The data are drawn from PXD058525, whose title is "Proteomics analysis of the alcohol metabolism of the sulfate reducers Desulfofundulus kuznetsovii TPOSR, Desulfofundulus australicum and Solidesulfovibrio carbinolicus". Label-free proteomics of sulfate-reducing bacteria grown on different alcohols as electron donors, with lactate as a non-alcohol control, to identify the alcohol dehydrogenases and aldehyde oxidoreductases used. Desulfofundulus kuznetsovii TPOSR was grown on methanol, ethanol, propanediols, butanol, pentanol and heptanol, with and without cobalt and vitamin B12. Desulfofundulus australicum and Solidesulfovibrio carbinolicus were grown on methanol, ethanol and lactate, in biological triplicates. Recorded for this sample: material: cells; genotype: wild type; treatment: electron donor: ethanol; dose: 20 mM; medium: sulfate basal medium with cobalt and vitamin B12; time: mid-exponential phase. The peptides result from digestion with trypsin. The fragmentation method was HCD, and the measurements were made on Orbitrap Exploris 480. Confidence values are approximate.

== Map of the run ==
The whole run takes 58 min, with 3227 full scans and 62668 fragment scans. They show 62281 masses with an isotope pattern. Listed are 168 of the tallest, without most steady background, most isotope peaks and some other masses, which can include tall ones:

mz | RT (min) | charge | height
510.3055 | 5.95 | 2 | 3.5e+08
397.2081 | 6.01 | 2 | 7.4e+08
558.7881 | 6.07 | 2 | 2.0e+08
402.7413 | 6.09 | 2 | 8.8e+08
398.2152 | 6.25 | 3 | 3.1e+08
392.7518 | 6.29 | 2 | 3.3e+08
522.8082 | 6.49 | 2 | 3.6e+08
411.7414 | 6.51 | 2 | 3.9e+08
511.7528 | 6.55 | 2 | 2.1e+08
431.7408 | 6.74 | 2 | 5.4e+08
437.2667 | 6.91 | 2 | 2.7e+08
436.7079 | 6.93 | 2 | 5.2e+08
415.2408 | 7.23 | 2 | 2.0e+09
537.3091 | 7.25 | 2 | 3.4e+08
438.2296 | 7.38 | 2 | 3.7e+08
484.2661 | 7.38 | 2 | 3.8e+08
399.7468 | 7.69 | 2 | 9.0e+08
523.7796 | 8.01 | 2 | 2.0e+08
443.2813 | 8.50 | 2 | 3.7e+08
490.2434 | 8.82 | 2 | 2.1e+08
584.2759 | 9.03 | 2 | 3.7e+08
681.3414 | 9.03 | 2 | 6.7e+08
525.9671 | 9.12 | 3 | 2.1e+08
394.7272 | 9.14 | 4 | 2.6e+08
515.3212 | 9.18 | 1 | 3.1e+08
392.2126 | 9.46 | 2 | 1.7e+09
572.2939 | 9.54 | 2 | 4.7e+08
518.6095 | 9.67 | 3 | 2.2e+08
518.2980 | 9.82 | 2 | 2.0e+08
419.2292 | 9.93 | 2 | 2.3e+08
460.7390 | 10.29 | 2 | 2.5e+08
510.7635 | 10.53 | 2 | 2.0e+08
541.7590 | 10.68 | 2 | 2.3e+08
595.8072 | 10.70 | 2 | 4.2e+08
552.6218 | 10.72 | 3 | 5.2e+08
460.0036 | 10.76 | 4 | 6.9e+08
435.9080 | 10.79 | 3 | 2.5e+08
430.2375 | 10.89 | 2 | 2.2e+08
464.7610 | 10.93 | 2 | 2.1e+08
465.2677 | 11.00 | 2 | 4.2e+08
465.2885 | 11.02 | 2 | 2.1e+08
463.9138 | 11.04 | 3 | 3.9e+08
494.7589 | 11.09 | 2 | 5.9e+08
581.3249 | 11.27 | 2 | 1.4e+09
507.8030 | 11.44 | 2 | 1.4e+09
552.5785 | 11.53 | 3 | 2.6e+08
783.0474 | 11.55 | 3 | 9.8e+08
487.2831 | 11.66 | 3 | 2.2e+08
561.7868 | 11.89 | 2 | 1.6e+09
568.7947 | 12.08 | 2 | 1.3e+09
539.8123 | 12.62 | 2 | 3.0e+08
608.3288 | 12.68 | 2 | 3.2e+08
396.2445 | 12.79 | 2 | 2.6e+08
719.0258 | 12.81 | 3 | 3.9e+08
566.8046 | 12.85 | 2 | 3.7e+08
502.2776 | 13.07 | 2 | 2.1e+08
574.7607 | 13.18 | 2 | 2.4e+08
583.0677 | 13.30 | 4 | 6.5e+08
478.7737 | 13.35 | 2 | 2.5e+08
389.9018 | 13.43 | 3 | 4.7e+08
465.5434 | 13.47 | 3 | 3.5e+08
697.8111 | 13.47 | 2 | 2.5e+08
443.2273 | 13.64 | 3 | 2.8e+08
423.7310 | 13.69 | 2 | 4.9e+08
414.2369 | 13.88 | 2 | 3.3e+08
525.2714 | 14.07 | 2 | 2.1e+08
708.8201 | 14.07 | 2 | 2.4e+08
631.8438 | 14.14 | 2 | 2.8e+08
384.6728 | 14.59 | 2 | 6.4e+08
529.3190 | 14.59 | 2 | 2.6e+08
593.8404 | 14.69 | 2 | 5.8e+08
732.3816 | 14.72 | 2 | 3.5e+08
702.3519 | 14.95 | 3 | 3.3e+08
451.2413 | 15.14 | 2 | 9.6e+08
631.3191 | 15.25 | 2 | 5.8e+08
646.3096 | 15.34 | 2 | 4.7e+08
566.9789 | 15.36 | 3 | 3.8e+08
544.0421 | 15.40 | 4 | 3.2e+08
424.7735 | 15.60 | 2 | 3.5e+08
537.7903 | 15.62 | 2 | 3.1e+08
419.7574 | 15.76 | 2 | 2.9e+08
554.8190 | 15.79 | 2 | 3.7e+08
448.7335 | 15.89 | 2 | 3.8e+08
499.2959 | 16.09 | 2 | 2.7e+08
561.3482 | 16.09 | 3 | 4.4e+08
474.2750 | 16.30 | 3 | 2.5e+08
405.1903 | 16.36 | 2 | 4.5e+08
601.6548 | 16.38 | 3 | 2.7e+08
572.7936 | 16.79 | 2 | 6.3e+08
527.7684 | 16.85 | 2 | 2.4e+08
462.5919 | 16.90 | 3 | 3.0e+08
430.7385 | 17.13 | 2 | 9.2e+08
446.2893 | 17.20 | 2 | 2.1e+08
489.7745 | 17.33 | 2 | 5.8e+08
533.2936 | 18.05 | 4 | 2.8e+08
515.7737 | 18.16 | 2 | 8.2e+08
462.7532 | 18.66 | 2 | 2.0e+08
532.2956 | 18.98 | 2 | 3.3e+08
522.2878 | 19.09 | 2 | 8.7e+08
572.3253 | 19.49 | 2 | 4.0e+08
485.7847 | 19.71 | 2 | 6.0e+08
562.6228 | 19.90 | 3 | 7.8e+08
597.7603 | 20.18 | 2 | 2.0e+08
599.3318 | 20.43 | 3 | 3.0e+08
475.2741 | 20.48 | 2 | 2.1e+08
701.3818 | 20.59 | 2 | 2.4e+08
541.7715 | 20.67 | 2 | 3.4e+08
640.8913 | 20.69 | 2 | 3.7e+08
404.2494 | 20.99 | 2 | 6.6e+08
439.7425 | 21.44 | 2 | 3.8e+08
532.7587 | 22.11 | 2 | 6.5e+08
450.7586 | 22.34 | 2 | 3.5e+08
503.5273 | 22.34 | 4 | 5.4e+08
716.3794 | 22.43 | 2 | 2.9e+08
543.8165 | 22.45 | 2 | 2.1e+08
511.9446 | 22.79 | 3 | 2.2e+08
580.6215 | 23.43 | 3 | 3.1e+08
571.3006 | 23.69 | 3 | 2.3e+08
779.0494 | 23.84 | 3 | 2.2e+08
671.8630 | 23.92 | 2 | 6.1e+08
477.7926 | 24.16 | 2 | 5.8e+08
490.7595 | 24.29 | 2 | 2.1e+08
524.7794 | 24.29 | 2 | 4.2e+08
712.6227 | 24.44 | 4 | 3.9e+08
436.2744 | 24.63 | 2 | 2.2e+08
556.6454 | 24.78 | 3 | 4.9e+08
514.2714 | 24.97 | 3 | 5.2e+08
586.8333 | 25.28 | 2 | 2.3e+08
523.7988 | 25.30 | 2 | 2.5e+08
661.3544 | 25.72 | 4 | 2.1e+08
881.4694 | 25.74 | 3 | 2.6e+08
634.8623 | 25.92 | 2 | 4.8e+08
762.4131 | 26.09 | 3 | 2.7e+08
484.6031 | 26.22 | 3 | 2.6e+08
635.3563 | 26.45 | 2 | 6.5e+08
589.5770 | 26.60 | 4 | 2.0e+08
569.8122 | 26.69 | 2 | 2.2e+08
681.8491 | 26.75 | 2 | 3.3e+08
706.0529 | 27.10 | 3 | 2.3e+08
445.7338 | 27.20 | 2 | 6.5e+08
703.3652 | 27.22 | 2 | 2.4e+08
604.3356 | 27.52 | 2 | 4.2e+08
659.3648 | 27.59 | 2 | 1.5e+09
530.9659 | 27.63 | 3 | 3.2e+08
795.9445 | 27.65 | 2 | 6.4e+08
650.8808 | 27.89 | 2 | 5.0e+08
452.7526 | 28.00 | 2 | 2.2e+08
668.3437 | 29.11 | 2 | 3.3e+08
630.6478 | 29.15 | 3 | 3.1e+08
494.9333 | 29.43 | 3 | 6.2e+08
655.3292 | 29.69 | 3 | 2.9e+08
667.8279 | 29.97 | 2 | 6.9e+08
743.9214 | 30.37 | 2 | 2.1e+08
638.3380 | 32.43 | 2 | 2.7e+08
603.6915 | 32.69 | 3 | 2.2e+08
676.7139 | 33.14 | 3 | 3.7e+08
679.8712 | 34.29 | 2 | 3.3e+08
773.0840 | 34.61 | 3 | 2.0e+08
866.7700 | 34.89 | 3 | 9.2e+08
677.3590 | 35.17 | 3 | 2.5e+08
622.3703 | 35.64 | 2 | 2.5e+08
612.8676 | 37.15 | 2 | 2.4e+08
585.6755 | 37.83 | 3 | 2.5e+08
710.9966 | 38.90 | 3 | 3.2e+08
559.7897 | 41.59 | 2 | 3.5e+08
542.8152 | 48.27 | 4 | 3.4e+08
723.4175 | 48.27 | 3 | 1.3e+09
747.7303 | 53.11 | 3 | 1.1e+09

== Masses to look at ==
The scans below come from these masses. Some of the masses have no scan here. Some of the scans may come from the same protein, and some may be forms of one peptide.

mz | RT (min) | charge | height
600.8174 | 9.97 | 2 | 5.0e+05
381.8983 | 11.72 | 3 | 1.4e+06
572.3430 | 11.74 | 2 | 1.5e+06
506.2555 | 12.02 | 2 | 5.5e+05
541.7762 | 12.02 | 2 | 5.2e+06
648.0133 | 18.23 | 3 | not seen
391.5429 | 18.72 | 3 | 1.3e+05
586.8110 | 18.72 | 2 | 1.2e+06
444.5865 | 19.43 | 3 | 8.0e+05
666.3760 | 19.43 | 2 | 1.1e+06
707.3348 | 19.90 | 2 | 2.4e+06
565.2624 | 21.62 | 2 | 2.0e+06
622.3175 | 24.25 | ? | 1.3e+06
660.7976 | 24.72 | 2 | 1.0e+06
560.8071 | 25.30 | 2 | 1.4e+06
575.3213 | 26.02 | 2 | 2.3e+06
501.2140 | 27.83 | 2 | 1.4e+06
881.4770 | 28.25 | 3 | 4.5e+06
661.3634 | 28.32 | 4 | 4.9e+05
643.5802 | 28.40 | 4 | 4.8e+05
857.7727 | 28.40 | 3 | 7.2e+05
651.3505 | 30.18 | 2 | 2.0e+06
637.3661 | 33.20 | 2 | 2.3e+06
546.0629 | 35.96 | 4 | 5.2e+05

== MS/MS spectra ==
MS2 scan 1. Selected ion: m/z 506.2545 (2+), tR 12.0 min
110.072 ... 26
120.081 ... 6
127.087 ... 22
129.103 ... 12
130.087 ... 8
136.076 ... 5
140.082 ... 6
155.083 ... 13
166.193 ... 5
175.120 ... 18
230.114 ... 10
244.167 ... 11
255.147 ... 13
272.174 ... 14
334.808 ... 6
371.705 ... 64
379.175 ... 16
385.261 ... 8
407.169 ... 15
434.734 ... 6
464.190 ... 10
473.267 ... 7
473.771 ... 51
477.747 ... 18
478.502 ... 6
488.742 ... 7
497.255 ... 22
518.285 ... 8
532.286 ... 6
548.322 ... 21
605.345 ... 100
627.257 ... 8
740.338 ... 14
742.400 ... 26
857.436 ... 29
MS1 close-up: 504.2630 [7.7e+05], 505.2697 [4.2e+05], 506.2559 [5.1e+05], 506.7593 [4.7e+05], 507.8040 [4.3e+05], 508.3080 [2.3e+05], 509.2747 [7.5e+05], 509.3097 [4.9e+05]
Leading candidate: GPDHGYLPR
How sure: confident
Fragment ions: 110.072 [imm. H] | 127.087 [a2] | 136.076 [imm. Y] | 155.083 [b2] | 175.120 [y1] | 255.147 [y2-NH3] | 272.174 [y2] | 371.705 [y6++] | 379.175 [a4] | 385.261 [y3] | 407.169 [b4] | 464.190 [b5] | 477.747 [y8++] | 497.255 [prec-H2O++] | 548.322 [y4] | 605.345 [y5] | 627.257 [b6] | 740.338 [b7] | 742.400 [y6] | 857.436 [y7]

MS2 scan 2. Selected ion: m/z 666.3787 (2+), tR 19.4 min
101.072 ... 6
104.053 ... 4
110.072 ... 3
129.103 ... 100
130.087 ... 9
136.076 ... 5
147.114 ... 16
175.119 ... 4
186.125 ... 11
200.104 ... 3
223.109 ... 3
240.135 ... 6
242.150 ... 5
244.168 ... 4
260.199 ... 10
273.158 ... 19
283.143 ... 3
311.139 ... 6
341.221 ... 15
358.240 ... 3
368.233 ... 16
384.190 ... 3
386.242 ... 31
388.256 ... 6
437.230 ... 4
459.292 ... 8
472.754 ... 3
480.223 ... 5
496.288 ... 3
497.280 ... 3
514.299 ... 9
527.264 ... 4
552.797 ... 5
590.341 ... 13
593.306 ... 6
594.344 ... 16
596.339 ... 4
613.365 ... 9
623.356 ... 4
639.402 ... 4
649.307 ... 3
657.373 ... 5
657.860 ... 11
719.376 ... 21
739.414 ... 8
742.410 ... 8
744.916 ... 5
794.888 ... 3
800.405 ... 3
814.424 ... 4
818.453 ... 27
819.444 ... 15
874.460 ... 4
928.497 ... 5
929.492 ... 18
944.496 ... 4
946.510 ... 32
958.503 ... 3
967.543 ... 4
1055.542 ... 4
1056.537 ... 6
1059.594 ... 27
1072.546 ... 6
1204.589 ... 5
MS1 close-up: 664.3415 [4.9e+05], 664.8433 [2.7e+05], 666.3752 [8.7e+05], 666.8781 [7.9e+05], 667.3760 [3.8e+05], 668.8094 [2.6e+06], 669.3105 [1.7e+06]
Leading candidate: SGKLQVEMAQLK
How sure: confident
Fragment ions: 101.072 [imm. Q] | 104.053 [imm. M] | 129.103 [y1-H2O] | 130.087 [y1-NH3] | 147.114 [y1] | 186.125 [int GK] | 200.104 [int AQ] | 242.150 [int LQ] | 260.199 [y2] | 273.158 [b3] | 341.221 [int LQV] | 368.233 [b4-H2O] | 386.242 [b4] | 388.256 [y3] | 437.230 [b8++] | 459.292 [y4] | 472.754 [b9++] | 496.288 [b5-H2O] | 497.280 [b5-NH3] | 514.299 [b5] | 590.341 [y5] | 594.344 [y10++] | 596.339 [b6-NH3] | 613.365 [b6] | 657.373 [prec-H2O++] | 657.860 [prec-NH3++] | 719.376 [y6] | 742.410 [b7] | 818.453 [y7] | 928.497 [y8-H2O] | 929.492 [y8-NH3] | 944.496 [b9] | 946.510 [y8] | 1055.542 [b10-NH3] | 1059.594 [y9] | 1072.546 [b10]

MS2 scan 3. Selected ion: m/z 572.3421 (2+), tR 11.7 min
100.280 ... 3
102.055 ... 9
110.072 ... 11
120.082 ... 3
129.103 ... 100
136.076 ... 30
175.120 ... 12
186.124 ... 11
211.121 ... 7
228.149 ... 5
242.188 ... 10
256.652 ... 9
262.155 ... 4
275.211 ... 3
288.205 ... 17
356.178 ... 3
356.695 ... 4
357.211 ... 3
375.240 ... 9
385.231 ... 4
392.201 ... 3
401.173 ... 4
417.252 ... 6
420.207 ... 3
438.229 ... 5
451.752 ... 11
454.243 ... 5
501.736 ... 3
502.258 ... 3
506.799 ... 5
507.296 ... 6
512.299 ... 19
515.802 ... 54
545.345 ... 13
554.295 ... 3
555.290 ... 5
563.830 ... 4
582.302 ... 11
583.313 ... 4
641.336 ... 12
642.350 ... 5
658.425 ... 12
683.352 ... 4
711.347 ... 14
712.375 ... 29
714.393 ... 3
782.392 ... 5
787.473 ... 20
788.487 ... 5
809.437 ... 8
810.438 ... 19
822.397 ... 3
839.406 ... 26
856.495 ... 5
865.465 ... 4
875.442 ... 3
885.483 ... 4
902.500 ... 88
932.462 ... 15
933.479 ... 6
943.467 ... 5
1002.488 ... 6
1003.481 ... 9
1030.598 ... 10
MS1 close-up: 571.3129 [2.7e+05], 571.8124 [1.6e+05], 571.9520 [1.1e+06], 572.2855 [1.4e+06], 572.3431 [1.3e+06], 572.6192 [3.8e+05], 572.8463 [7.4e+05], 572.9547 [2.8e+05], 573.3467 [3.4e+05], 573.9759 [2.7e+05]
Leading candidate: IKDELKELR
How sure: confident
Fragment ions: 102.055 [imm. E] | 175.120 [y1] | 242.188 [b2] | 288.205 [y2] | 357.211 [b3] | 385.231 [y6-H2O++] | 417.252 [y3] | 451.752 [y7++] | 506.799 [y8-H2O++] | 507.296 [y8-H2O++ isotope] | 515.802 [y8++] | 545.345 [y4] | 563.830 [prec-NH3++] | 658.425 [y5] | 787.473 [y6] | 902.500 [y7] | 1030.598 [y8]
Probable co-eluting peptide: ARPEQEAGYAEHLSR (3+, m/z 571.95): 228.149 [b2] | 262.155 [y2] | 375.240 [y3] | 454.243 [b4] | 512.299 [y4] | 582.302 [b5] | 711.347 [b6] | 712.375 [y6] | 839.406 [b8] | 875.442 [y7] | 932.462 [y8]

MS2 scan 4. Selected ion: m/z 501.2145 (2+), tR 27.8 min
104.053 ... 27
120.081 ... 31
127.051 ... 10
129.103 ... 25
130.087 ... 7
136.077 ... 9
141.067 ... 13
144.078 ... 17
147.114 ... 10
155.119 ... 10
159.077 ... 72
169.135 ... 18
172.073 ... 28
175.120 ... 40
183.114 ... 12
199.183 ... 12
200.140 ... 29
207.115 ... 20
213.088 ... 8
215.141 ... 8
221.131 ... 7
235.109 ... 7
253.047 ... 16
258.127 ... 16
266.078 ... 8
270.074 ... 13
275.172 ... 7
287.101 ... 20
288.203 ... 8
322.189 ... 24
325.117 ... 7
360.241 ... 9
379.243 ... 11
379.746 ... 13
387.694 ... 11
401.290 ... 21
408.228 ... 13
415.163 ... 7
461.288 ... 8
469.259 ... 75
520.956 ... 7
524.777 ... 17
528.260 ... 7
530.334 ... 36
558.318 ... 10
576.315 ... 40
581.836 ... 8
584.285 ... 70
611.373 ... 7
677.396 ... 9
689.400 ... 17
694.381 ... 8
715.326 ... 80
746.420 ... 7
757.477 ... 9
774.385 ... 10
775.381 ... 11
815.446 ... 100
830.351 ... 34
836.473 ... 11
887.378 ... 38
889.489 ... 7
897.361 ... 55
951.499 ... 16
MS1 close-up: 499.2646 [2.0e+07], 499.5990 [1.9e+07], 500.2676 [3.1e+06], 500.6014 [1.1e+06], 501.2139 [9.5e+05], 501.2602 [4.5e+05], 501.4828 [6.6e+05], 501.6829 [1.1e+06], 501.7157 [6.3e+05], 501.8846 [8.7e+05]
Leading candidate: NGDMDFFR
How sure: confident
Fragment ions: 104.053 [imm. M] | 120.081 [imm. F] | 144.078 [a2] | 172.073 [b2] | 175.120 [y1] | 270.074 [b3-NH3] | 287.101 [b3] | 322.189 [y2] | 469.259 [y3] | 584.285 [y4] | 715.326 [y5] | 830.351 [y6] | 887.378 [y7]

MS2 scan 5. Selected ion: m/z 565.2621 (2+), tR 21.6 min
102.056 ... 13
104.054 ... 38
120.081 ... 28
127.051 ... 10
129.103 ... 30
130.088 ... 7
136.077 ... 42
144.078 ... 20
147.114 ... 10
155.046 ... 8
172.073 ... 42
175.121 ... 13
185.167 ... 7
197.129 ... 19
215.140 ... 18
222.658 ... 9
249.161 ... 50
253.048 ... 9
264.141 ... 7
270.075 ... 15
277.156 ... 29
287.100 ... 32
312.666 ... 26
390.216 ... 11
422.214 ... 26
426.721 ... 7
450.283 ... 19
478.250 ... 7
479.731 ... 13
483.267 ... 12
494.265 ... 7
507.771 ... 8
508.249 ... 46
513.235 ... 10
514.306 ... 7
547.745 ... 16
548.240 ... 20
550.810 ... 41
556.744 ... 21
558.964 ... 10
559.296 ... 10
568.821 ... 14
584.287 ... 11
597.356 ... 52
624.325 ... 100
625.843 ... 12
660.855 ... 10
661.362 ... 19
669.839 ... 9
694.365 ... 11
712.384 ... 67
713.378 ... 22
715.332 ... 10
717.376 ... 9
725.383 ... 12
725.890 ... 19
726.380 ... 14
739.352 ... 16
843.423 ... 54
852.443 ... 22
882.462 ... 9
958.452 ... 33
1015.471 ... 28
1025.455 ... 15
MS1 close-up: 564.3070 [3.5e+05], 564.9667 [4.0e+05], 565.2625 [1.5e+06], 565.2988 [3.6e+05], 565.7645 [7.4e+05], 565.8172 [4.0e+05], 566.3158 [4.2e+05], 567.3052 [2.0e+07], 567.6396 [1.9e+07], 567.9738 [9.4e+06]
Against scan 4, this peptide measures about 128.10 Da heavier. Shared peaks include scan 4's b2 and b3. Moved by the same mass: scan 4's y2 to 450.283 (y3 here), y3 to 597.356 (y4 here), y4 to 712.384 (y5 here), y5 to 843.423 (y6 here), y6 to 958.452 (y7 here).
Leading candidate: NGDMDFFRK
How sure: confident
Fragment ions: 104.054 [imm. M] | 120.081 [imm. F] | 129.103 [y1-H2O] | 130.088 [y1-NH3] | 144.078 [a2] | 147.114 [y1] | 155.046 [b2-NH3] | 172.073 [b2] | 270.075 [b3-NH3] | 287.100 [b3] | 422.214 [y6++] | 450.283 [y3] | 479.731 [y7++] | 556.744 [prec-NH3++] | 597.356 [y4] | 694.365 [y5-H2O] | 712.384 [y5] | 843.423 [y6] | 958.452 [y7] | 1015.471 [y8]

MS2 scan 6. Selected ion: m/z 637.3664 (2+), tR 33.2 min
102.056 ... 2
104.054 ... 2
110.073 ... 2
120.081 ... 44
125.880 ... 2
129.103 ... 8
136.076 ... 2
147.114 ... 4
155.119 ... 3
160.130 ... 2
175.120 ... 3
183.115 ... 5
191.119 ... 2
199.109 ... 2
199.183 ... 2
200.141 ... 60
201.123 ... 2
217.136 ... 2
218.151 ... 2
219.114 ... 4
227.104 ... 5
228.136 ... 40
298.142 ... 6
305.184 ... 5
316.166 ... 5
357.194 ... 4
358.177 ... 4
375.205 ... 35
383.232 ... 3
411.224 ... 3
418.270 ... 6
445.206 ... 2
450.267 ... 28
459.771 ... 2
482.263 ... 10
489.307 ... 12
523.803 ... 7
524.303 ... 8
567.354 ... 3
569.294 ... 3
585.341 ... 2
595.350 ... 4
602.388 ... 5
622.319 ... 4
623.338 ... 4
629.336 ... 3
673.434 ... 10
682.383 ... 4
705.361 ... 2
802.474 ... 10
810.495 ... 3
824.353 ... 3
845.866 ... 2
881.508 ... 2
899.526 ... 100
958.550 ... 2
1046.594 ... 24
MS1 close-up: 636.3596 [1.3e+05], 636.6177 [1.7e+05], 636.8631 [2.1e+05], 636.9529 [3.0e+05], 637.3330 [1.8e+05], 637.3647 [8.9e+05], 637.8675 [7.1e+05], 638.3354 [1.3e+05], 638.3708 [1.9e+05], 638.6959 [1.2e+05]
Leading candidate: NLFPEAIALSAK
How sure: confident
Fragment ions: 102.056 [imm. E] | 120.081 [imm. F] | 129.103 [y1-H2O] | 147.114 [y1] | 199.109 [int PE-CO] | 200.141 [a2] | 201.123 [y2-NH3] | 218.151 [y2] | 227.104 [int PE] | 228.136 [b2] | 298.142 [int PEA] | 305.184 [y3] | 357.194 [b3-H2O] | 358.177 [b3-NH3] | 375.205 [b3] | 411.224 [int PEAI] | 418.270 [y4] | 450.267 [y9++] | 482.263 [int PEAIA] | 489.307 [y5] | 523.803 [y10++] | 524.303 [y10++ isotope] | 595.350 [int PEAIAL] | 602.388 [y6] | 673.434 [y7] | 802.474 [y8] | 881.508 [y9-H2O] | 899.526 [y9] | 1046.594 [y10]

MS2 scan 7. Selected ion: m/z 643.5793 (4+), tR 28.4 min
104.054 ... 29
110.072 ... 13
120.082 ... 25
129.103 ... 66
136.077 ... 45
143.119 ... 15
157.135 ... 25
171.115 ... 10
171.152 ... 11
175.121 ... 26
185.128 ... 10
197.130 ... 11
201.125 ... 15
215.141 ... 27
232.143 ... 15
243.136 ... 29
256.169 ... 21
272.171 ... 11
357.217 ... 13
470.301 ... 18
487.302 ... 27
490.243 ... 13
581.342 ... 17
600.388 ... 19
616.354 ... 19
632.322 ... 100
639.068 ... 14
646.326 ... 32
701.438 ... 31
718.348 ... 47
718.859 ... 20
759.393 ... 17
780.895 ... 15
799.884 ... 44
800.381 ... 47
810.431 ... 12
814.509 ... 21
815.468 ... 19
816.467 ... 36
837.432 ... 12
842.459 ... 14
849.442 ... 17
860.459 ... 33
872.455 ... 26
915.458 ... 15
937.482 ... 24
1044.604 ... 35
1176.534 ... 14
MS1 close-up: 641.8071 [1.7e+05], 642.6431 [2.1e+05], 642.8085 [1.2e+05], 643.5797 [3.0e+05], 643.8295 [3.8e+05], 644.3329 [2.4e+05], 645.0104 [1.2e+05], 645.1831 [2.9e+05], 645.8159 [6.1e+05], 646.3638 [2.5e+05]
Leading candidate: KLSGEMLTLYGDPTQYKGDLEGR
How sure: probable
Fragment ions: 104.054 [imm. M] | 136.077 [imm. Y] | 175.121 [y1] | 232.143 [y2] | 632.322 [y11++] | 639.068 [prec-H2O++++] | 646.326 [b6] | 718.348 [y13++] | 759.393 [b7] | 799.884 [y14++] | 800.381 [y14++ isotope] | 842.459 [b8-H2O] | 860.459 [b8] | 937.482 [y8]

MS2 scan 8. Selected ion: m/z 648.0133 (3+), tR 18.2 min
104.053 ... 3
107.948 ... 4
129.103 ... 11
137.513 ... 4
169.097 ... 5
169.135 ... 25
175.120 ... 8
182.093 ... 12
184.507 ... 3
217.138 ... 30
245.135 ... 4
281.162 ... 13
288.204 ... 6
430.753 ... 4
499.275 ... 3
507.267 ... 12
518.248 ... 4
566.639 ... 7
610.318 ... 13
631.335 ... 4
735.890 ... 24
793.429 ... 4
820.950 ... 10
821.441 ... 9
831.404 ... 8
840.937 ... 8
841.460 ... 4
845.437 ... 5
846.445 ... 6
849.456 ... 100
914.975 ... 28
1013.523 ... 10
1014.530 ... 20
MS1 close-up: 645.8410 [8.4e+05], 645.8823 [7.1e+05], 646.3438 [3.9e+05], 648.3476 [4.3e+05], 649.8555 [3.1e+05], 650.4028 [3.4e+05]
Leading candidate: LMGGIGGRGPGETKLEVDR
How sure: probable
Fragment ions: 104.053 [imm. M] | 175.120 [y1] | 217.138 [a2] | 245.135 [b2] | 430.753 [y7++] | 518.248 [y4] | 566.639 [y17+++] | 610.318 [y18+++] | 631.335 [y5] | 735.890 [y14++] | 820.950 [y16++] | 840.937 [y17-NH3++] | 849.456 [y17++] | 914.975 [y18++]

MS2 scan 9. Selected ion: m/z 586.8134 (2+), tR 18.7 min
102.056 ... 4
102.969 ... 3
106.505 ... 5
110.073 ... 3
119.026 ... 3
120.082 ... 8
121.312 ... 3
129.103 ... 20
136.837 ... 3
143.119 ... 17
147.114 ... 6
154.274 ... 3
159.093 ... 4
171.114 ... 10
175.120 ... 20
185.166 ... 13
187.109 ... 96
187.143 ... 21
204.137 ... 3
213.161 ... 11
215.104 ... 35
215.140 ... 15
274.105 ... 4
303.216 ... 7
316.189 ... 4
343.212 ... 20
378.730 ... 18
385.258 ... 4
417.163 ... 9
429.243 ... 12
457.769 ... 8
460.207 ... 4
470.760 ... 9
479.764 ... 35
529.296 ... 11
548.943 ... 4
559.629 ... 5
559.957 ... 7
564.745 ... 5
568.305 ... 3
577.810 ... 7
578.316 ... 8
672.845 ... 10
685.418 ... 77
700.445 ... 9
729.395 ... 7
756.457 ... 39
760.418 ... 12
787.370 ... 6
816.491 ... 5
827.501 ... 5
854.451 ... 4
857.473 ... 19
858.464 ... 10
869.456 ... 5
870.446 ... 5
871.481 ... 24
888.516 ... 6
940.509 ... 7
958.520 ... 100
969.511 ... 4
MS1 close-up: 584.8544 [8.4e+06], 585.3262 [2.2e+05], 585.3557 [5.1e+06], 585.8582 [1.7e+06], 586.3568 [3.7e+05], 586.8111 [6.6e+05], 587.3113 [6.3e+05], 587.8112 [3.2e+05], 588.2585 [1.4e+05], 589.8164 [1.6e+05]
Leading candidate: DVSDAPWVKR
How sure: confident
Fragment ions: 159.093 [imm. W] | 175.120 [y1] | 187.109 [a2] | 215.104 [b2] | 274.105 [int SDA] | 303.216 [y2] | 343.212 [y5++] | 378.730 [y6++] | 385.258 [y3-NH3] | 417.163 [b4] | 470.760 [y8-H2O++] | 479.764 [y8++] | 529.296 [y9++] | 577.810 [prec-H2O++] | 578.316 [prec-H2O++ isotope] | 685.418 [y5] | 756.457 [y6] | 854.451 [y7-NH3] | 871.481 [y7] | 940.509 [y8-H2O] | 958.520 [y8]

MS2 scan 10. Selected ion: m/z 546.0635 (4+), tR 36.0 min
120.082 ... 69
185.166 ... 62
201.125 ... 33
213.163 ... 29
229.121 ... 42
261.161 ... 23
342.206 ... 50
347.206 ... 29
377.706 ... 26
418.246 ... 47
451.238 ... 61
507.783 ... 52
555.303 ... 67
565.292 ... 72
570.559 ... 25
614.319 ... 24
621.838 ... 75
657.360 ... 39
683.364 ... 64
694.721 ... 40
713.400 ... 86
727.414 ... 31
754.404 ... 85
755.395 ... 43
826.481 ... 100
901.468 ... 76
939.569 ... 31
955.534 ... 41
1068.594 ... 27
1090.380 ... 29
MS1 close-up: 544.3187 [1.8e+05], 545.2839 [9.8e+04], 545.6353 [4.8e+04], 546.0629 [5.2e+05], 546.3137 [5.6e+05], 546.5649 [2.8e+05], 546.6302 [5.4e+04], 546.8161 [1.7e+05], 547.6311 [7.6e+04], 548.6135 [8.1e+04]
Leading candidate: VIDRTQLILDIFAQHAATR
How sure: confident
Fragment ions: 120.082 [imm. F] | 185.166 [a2] | 201.125 [int ID-CO] | 213.163 [b2] | 229.121 [int ID] | 261.161 [int IF] | 342.206 [int ILD] | 347.206 [y3] | 377.706 [y7++] | 418.246 [y4] | 451.238 [y8++] | 507.783 [y9++] | 555.303 [y5] | 565.292 [y10++] | 621.838 [y11++] | 683.364 [y6] | 694.721 [y18+++] | 713.400 [b6] | 754.404 [y7] | 826.481 [b7] | 901.468 [y8] | 939.569 [b8]

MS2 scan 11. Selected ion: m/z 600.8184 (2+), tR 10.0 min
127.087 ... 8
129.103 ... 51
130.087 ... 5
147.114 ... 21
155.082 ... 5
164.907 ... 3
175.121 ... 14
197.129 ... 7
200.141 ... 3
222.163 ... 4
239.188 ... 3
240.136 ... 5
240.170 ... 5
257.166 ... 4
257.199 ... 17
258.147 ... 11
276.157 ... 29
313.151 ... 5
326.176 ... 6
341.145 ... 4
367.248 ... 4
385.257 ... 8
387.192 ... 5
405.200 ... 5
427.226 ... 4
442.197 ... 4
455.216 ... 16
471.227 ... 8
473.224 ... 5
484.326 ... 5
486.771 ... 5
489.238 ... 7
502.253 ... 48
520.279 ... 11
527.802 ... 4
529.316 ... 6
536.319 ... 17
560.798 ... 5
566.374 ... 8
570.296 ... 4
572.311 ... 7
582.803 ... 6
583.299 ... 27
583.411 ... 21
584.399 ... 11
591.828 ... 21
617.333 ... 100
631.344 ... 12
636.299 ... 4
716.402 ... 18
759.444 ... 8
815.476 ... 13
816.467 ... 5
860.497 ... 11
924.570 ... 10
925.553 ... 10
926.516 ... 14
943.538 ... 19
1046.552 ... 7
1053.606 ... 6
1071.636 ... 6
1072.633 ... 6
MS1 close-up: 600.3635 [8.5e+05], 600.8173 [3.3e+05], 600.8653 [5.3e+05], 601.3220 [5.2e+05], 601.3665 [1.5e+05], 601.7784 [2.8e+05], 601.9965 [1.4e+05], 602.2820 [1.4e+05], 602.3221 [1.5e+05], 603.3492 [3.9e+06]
Leading candidate: GPGETKLEVDR
How sure: probable
Fragment ions: 127.087 [a2] | 155.082 [b2] | 175.121 [y1] | 313.151 [a4] | 341.145 [b4] | 442.197 [b5] | 570.296 [b6] | 572.311 [y10++] | 631.344 [y5] | 759.444 [y6] | 860.497 [y7] | 1046.552 [y9]
Probable co-eluting peptide: KKQVVPPFEK (2+, m/z 600.36): 147.114 [y1] | 257.199 [b2] | 276.157 [y2] | 385.257 [b3] | 484.326 [b4] | 520.279 [y4] | 617.333 [y5] | 716.402 [y6] | 815.476 [y7] | 924.570 [b8] | 943.538 [y8] | 1071.636 [y9]

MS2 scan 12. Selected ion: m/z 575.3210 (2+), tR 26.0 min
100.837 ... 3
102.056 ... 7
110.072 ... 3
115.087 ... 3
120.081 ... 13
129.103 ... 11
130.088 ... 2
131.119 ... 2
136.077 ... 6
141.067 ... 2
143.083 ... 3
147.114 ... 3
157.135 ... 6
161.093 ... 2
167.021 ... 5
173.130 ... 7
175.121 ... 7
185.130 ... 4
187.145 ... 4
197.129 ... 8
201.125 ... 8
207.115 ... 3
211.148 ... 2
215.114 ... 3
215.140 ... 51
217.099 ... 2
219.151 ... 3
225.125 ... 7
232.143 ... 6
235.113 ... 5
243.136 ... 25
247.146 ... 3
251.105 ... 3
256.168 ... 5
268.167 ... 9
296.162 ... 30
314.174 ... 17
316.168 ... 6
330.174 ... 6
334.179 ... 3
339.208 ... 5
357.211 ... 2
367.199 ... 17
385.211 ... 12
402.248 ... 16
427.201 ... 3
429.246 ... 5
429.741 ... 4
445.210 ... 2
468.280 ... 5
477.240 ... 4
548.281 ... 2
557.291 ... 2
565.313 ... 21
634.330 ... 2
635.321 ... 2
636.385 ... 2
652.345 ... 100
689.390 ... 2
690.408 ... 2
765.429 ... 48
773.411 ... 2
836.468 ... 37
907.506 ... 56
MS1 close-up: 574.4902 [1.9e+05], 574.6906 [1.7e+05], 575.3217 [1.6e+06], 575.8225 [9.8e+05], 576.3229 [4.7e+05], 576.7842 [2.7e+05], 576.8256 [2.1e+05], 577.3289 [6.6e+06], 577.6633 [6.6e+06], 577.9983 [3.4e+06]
Leading candidate: ELAAISYGIGR
How sure: confident
Fragment ions: 102.056 [a1] | 115.087 [int AA-CO] | 136.077 [imm. Y] | 143.083 [int AA] | 157.135 [int LA-CO] | 173.130 [int IS-CO] | 175.121 [y1] | 185.130 [int LA] | 201.125 [int IS] | 215.114 [y2-NH3] | 215.140 [a2] | 225.125 [b2-H2O] | 232.143 [y2] | 243.136 [b2] | 251.105 [int SY] | 256.168 [int LAA] | 296.162 [b3-H2O] | 314.174 [b3] | 334.179 [int YGI] | 367.199 [b4-H2O] | 385.211 [b4] | 402.248 [y4] | 548.281 [y5-NH3] | 565.313 [y5] | 634.330 [y6-H2O] | 635.321 [y6-NH3] | 652.345 [y6] | 765.429 [y7] | 836.468 [y8] | 907.506 [y9]

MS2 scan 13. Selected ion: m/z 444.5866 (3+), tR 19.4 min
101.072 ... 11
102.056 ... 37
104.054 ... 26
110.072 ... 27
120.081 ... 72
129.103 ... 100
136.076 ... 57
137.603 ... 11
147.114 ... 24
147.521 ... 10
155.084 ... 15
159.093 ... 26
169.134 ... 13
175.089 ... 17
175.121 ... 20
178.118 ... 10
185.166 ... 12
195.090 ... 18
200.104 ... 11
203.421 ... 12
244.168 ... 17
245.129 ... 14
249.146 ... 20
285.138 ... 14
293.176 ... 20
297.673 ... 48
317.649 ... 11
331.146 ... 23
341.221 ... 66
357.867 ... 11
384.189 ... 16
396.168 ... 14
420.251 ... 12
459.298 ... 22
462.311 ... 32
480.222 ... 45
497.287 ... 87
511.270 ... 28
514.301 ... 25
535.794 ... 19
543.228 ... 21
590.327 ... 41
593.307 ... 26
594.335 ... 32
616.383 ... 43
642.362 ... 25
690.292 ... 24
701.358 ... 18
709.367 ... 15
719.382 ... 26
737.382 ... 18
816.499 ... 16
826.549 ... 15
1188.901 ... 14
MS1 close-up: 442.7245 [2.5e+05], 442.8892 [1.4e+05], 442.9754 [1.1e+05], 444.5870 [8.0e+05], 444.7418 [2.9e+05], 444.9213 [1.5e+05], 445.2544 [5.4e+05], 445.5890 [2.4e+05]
Same neutral mass as scan 2, at another charge and at about the same time. Shared peaks include that scan's b5, y1, y4, y5, y6 and y10++.
Leading candidate: SGKLQVEMAQLK
How sure: confident
Fragment ions: 101.072 [imm. Q] | 102.056 [imm. E] | 104.054 [imm. M] | 129.103 [y1-H2O] | 147.114 [y1] | 459.298 [y4] | 514.301 [b5] | 590.327 [y5] | 593.307 [b11++] | 594.335 [y10++] | 701.358 [y6-H2O] | 719.382 [y6]

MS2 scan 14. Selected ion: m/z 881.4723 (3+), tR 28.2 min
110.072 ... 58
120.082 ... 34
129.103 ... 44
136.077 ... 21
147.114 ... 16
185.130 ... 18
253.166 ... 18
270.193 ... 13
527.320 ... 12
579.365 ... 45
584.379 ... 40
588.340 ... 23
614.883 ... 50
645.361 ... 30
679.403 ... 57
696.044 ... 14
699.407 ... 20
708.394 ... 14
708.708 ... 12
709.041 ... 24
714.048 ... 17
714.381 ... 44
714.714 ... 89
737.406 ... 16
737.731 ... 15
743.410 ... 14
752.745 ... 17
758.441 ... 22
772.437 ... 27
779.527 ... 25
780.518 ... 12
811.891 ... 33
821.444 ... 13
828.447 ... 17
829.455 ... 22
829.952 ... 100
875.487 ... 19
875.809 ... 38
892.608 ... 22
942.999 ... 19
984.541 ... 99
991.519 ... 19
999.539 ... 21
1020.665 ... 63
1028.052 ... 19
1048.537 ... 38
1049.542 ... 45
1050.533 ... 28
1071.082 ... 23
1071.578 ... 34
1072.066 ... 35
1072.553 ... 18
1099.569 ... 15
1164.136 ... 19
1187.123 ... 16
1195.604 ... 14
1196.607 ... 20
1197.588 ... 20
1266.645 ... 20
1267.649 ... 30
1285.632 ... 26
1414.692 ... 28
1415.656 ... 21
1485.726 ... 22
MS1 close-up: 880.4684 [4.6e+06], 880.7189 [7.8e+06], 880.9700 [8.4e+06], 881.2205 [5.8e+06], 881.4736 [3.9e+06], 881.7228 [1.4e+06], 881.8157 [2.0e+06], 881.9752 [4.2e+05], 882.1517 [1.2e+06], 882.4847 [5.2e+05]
Leading candidate: LRPVSLILQHAEGEDPELGPGSTVK
How sure: probable
Fragment ions: 110.072 [imm. H] | 129.103 [y1-H2O] | 147.114 [y1] | 253.166 [b2-NH3] | 270.193 [b2] | 579.365 [b10++] | 588.340 [y6] | 614.883 [b11++] | 645.361 [y7] | 679.403 [b12++] | 699.407 [b13-NH3++] | 758.441 [y8] | 772.437 [b14++] | 811.891 [y16++] | 821.444 [b15-NH3++] | 829.952 [b15++] | 875.809 [prec-NH3+++] | 892.608 [b8] | 942.999 [b17++] | 984.541 [y10] | 999.539 [b18++] | 1020.665 [b9] | 1028.052 [b19++] | 1099.569 [y11] | 1187.123 [y23++] | 1285.632 [y13] | 1485.726 [y15]

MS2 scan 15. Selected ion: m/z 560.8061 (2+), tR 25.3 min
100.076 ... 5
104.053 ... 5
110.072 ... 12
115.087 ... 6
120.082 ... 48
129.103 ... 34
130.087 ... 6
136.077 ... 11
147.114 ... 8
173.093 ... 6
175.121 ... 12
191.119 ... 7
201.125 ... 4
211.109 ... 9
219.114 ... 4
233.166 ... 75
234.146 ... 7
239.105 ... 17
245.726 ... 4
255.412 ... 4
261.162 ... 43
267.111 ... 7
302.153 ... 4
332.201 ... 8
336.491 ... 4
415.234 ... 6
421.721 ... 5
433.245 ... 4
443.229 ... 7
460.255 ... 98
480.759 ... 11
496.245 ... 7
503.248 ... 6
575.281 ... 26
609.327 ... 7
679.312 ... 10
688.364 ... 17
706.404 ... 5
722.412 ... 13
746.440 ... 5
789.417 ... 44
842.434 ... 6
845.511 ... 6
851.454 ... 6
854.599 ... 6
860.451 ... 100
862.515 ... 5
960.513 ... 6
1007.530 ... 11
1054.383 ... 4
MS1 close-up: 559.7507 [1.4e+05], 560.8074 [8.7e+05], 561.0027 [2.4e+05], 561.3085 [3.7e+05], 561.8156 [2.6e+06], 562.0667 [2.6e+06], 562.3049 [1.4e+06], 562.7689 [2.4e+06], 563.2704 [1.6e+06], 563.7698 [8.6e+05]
Leading candidate: LFATLDPTSR
How sure: confident
Fragment ions: 120.082 [imm. F] | 173.093 [int AT] | 175.121 [y1] | 191.119 [int FA-CO] | 219.114 [int FA] | 233.166 [a2] | 261.162 [b2] | 332.201 [b3] | 415.234 [b4-H2O] | 421.721 [y8-H2O++] | 433.245 [b4] | 443.229 [y4-NH3] | 460.255 [y4] | 575.281 [y5] | 688.364 [y6] | 789.417 [y7] | 842.434 [y8-H2O] | 860.451 [y8] | 1007.530 [y9]

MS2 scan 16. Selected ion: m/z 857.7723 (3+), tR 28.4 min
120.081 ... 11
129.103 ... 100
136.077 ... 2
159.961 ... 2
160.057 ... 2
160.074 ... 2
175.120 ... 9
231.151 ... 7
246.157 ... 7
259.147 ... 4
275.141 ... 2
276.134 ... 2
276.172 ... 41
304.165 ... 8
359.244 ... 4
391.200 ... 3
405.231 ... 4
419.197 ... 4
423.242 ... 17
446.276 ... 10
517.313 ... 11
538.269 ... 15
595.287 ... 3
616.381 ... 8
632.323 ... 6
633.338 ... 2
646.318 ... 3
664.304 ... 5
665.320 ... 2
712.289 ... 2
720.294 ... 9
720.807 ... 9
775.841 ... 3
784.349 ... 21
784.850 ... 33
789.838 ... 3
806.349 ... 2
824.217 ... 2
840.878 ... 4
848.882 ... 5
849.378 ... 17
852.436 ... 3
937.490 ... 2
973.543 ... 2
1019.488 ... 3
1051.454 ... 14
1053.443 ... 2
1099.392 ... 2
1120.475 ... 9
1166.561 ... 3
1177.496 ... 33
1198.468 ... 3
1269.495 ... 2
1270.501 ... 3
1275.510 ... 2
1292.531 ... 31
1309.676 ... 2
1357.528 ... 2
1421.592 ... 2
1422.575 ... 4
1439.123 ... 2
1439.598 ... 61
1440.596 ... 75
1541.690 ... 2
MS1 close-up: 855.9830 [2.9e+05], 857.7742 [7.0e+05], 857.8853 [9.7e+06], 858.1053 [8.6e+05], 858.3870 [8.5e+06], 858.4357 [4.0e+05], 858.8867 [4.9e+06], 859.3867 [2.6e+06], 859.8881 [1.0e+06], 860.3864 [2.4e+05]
Same neutral mass as scan 7, in a different charge state and at about the same time. Recurring here: scan 7's b6, y1, y8 and y11++.
Leading candidate: KLSGEMLTLYGDPTQYKGDLEGR
How sure: probable
Fragment ions: 136.077 [imm. Y] | 175.120 [y1] | 632.323 [y11++] | 646.318 [b6] | 937.490 [y8] | 973.543 [b9] | 1166.561 [y10]

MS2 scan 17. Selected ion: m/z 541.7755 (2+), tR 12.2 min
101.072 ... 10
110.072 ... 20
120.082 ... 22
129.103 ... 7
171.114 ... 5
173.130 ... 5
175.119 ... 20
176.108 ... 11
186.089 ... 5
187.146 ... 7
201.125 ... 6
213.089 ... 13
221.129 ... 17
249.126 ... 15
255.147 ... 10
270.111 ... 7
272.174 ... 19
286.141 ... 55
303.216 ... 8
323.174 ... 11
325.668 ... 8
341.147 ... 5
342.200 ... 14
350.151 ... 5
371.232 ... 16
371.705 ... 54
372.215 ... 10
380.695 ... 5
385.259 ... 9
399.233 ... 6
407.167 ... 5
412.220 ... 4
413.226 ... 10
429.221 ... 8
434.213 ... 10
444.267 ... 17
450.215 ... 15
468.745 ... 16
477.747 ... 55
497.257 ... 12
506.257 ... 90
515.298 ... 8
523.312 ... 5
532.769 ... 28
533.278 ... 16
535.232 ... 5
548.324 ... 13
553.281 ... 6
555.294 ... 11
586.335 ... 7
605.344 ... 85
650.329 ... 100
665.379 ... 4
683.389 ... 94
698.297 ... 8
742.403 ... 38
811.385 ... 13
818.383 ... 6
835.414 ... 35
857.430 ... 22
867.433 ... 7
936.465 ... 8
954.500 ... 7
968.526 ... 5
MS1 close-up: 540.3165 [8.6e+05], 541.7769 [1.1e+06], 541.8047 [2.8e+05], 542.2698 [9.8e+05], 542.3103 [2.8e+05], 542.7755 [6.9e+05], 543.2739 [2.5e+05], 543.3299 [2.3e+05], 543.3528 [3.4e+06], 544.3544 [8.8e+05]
Against scan 1, the neutral mass is about 71.04 Da heavier. The two peak together, so the shorter may have broken off the longer in the ion source. Recurring here: scan 1's y2, y3, y4, y5, y6, y6++, y7 and y8++. Moved by the same mass: that scan's b5 to 535.232 (b6 here), b6 to 698.297 (b7 here), b7 to 811.385 (b8 here).
Leading candidate: AGPDHGYLPR
How sure: confident
Fragment ions: 101.072 [a2] | 110.072 [imm. H] | 175.119 [y1] | 213.089 [int PD] | 255.147 [y2-NH3] | 270.111 [int GPD] | 272.174 [y2] | 341.147 [b4] | 350.151 [int PDH] | 371.705 [y6++] | 385.259 [y3] | 429.221 [y7++] | 468.745 [y8-H2O++] | 477.747 [y8++] | 497.257 [y9-H2O++] | 506.257 [y9++] | 532.769 [prec-H2O++] | 535.232 [b6] | 548.324 [y4] | 605.344 [y5] | 698.297 [b7] | 742.403 [y6] | 811.385 [b8] | 857.430 [y7] | 936.465 [y8-H2O] | 954.500 [y8]
Probable co-eluting peptide: LGDLPAPDRK (2+, m/z 541.31): 171.114 [b2] | 286.141 [b3] | 303.216 [y2] | 515.298 [y4] | 586.335 [y5] | 683.389 [y6] | 968.526 [y9]

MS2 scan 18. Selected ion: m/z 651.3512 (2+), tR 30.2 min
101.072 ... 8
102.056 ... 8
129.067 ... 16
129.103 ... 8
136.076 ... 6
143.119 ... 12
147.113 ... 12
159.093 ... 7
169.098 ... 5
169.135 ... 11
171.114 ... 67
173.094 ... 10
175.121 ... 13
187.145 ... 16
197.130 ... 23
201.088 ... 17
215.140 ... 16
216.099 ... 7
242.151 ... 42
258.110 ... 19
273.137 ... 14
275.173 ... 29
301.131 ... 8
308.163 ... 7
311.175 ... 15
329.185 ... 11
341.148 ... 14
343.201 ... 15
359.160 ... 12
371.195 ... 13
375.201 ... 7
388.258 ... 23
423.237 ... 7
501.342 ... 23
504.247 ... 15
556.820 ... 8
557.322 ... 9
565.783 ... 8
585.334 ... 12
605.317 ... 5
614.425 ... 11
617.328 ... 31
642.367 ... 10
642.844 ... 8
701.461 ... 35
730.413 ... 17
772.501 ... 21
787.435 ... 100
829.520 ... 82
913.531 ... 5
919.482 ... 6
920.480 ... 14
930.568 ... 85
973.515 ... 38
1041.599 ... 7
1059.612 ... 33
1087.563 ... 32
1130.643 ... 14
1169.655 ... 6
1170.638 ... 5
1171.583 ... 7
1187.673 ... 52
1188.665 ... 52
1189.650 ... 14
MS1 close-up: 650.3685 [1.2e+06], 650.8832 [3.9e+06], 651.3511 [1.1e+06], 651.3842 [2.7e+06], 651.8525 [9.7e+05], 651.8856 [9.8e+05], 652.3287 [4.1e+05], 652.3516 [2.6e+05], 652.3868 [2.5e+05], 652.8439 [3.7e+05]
Leading candidate: LTNWGLLEAER
How sure: confident
Fragment ions: 102.056 [imm. E] | 159.093 [imm. W] | 175.121 [y1] | 187.145 [a2] | 197.130 [b2-H2O] | 215.140 [b2] | 311.175 [b3-H2O] | 329.185 [b3] | 375.201 [y3] | 504.247 [y4] | 617.328 [y5] | 730.413 [y6] | 787.435 [y7] | 973.515 [y8] | 1087.563 [y9] | 1171.583 [y10-NH3]
Probable co-eluting peptide: IGAETGASILLGAK (2+, m/z 650.88): 147.113 [y1] | 171.114 [b2] | 242.151 [b3] | 275.173 [y3] | 371.195 [b4] | 388.258 [y4] | 501.342 [y5] | 614.425 [y6] | 701.461 [y7] | 772.501 [y8] | 829.520 [y9] | 930.568 [y10] | 1059.612 [y11] | 1130.643 [y12] | 1187.673 [y13]

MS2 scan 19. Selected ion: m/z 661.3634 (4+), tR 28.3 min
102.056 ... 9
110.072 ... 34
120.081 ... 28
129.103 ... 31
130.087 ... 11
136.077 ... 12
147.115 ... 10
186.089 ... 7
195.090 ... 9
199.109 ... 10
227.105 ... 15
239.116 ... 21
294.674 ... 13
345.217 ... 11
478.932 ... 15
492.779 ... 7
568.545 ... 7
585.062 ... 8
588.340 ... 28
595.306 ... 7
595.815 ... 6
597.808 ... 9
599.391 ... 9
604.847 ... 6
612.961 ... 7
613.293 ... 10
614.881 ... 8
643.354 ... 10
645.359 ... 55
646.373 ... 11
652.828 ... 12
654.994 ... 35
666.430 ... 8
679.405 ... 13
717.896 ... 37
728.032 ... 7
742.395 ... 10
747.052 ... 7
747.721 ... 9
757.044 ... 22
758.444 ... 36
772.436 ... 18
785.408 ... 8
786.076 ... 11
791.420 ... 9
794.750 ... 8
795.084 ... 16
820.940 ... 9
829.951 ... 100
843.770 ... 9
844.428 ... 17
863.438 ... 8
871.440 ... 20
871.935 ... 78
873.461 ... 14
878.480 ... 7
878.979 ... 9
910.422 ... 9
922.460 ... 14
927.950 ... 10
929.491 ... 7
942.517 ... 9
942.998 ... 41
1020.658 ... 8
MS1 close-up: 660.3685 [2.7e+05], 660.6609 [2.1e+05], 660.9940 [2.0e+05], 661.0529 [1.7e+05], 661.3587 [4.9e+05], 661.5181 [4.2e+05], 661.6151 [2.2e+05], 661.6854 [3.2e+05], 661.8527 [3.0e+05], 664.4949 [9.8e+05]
Same neutral mass as scan 14, in a different charge state and at about the same time. The peaks in common include scan 14's b12++, b14++, b15++, b17++, y1, y6, y7 and y8.
Leading candidate: LRPVSLILQHAEGEDPELGPGSTVK
How sure: confident
Fragment ions: 102.056 [imm. E] | 110.072 [imm. H] | 129.103 [y1-H2O] | 130.087 [y1-NH3] | 147.115 [y1] | 294.674 [y6++] | 492.779 [y10++] | 588.340 [y6] | 614.881 [b11++] | 645.359 [y7] | 666.430 [b6] | 679.405 [b12++] | 758.444 [y8] | 772.436 [b14++] | 820.940 [b15-H2O++] | 829.951 [b15++] | 843.770 [y24+++] | 878.480 [b16++] | 878.979 [b16++ isotope] | 942.998 [b17++] | 1020.658 [b9]

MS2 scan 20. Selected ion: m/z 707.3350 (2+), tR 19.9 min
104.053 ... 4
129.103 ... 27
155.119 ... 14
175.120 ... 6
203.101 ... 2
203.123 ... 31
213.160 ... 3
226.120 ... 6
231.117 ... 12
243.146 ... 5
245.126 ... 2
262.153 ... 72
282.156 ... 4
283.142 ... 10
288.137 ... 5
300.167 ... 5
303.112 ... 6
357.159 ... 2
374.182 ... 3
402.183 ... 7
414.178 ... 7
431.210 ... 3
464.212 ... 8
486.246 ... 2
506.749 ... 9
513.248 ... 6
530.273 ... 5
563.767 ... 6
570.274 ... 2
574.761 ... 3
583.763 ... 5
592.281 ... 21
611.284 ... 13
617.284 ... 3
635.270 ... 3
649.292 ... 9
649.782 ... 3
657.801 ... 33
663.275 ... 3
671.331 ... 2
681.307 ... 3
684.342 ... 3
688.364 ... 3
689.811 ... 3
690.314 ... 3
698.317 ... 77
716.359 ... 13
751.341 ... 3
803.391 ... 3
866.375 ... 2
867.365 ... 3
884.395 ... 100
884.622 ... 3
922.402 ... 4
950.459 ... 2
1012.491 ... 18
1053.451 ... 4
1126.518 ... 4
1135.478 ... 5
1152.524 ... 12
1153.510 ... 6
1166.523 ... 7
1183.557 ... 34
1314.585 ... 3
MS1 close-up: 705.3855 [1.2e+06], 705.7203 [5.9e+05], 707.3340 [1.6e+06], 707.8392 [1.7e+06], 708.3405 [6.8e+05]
Leading candidate: VMGNKWSFSDSR
How sure: confident
Fragment ions: 104.053 [imm. M] | 175.120 [y1] | 203.123 [a2] | 231.117 [b2] | 243.146 [int NK] | 245.126 [y2-NH3] | 262.153 [y2] | 288.137 [b3] | 300.167 [int GNK] | 303.112 [int MGN] | 402.183 [b4] | 431.210 [int MGNK] | 464.212 [y4] | 486.246 [int GNKW] | 506.749 [y8++] | 513.248 [b5-NH3] | 530.273 [b5] | 563.767 [y9++] | 583.763 [y10-NH3++] | 592.281 [y10++] | 611.284 [y5] | 649.292 [y11-NH3++] | 657.801 [y11++] | 688.364 [a6] | 698.317 [y6] | 716.359 [b6] | 803.391 [b7] | 867.365 [y7-NH3] | 884.395 [y7] | 950.459 [b8] | 1012.491 [y8] | 1152.524 [b10] | 1166.523 [y10-NH3] | 1183.557 [y10] | 1314.585 [y11]

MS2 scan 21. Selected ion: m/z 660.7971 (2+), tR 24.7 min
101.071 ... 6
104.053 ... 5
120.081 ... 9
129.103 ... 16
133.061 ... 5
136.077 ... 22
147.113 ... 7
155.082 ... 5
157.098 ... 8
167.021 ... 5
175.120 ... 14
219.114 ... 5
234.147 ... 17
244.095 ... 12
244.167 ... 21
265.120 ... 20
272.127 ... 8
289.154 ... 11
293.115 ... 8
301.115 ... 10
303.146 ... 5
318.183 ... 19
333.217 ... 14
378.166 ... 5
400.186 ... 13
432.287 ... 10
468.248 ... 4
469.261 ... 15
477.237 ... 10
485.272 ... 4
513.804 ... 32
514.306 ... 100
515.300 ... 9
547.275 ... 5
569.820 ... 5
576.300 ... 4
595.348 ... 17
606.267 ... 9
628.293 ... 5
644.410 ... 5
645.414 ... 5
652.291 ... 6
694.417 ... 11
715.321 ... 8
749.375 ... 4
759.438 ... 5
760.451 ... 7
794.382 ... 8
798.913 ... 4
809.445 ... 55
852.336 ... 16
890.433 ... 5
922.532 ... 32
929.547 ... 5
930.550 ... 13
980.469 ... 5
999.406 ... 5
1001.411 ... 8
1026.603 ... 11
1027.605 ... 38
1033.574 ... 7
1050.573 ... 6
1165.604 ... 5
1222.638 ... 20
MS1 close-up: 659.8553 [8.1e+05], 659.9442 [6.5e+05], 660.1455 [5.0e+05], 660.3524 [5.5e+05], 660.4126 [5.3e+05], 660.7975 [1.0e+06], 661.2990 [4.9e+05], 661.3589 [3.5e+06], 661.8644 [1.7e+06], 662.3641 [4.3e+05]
Relative to scan 4, the neutral mass is about 319.17 Da heavier. Shared peaks include that scan's y1, y3 and y5. Shifted by that mass: that scan's b3 to 606.267 (b5 here).
Leading candidate: YRNGDMDFFR
How sure: confident
Fragment ions: 104.053 [imm. M] | 120.081 [imm. F] | 136.077 [imm. Y] | 175.120 [y1] | 303.146 [b2-NH3] | 469.261 [y3] | 606.267 [b5] | 652.291 [prec-NH3++] | 715.321 [y5] | 852.336 [b7] | 999.406 [b8]
Probable co-eluting peptide: VGDQIDVYVVSK (2+, m/z 661.36): 147.113 [y1] | 157.098 [b2] | 234.147 [y2] | 272.127 [b3] | 333.217 [y3] | 400.186 [b4] | 432.287 [y4] | 595.348 [y5] | 628.293 [b6] | 694.417 [y6] | 809.445 [y7] | 890.433 [b8] | 922.532 [y8] | 1222.638 [y11]

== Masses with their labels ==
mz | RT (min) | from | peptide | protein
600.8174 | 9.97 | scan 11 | GPGETKLEVDR | hflX
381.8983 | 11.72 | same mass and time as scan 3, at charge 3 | IKDELKELR | hflX
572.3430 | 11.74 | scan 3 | IKDELKELR | hflX
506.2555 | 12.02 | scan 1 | GPDHGYLPR | Uncharacterized protein (A0A4P6HPJ6)
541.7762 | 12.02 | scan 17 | AGPDHGYLPR | Uncharacterized protein (A0A4P6HPJ6)
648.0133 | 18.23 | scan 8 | LMGGIGGRGPGETKLEVDR | hflX
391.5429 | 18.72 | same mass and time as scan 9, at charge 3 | DVSDAPWVKR | Uncharacterized protein (A0A4P6HPJ6)
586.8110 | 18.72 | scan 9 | DVSDAPWVKR | Uncharacterized protein (A0A4P6HPJ6)
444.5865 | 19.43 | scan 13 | SGKLQVEMAQLK | hflX
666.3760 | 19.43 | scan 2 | SGKLQVEMAQLK | hflX
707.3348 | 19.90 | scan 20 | VMGNKWSFSDSR | Uncharacterized protein (A0A4P6HPJ6)
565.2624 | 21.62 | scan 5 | NGDMDFFRK | Uncharacterized protein (A0A4P6HPJ6)
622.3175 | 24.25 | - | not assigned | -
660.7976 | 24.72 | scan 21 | YRNGDMDFFR | Uncharacterized protein (A0A4P6HPJ6)
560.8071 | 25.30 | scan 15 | LFATLDPTSR | hflX
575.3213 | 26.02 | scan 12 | ELAAISYGIGR | hflX
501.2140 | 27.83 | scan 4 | NGDMDFFR | Uncharacterized protein (A0A4P6HPJ6)
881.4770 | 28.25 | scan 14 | LRPVSLILQHAEGEDPELGPGSTVK | Uncharacterized protein (A0A4P6HPJ6)
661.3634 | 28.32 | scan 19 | LRPVSLILQHAEGEDPELGPGSTVK | Uncharacterized protein (A0A4P6HPJ6)
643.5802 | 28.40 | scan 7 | KLSGEMLTLYGDPTQYKGDLEGR | Uncharacterized protein (A0A4P6HPJ6)
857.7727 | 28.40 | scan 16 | KLSGEMLTLYGDPTQYKGDLEGR | Uncharacterized protein (A0A4P6HPJ6)
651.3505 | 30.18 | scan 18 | LTNWGLLEAER | Uncharacterized protein (A0A4P6HPJ6)
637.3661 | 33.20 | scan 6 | NLFPEAIALSAK | hflX
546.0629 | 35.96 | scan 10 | VIDRTQLILDIFAQHAATR | hflX

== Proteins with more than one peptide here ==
- Scans 1, 4, 5, 7, 9, 14, 16, 17, 18, 19, 20 and 21: 10 peptides of Uncharacterized protein (C3Y92_16190, A0A4P6HPJ6, Solidesulfovibrio carbinolicus). These scans cover residues 53-62, 94-174 and 194-203 of its 203 residues.
- Scans 2, 3, 6, 8, 10, 11, 12, 13 and 15: 8 peptides of GTPase HflX (hflX, A0A4P6HTN6, Solidesulfovibrio carbinolicus). These scans cover residues 11-21, 255-285, 301-319, 329-337, 383-392 and 487-498 of its 543 residues.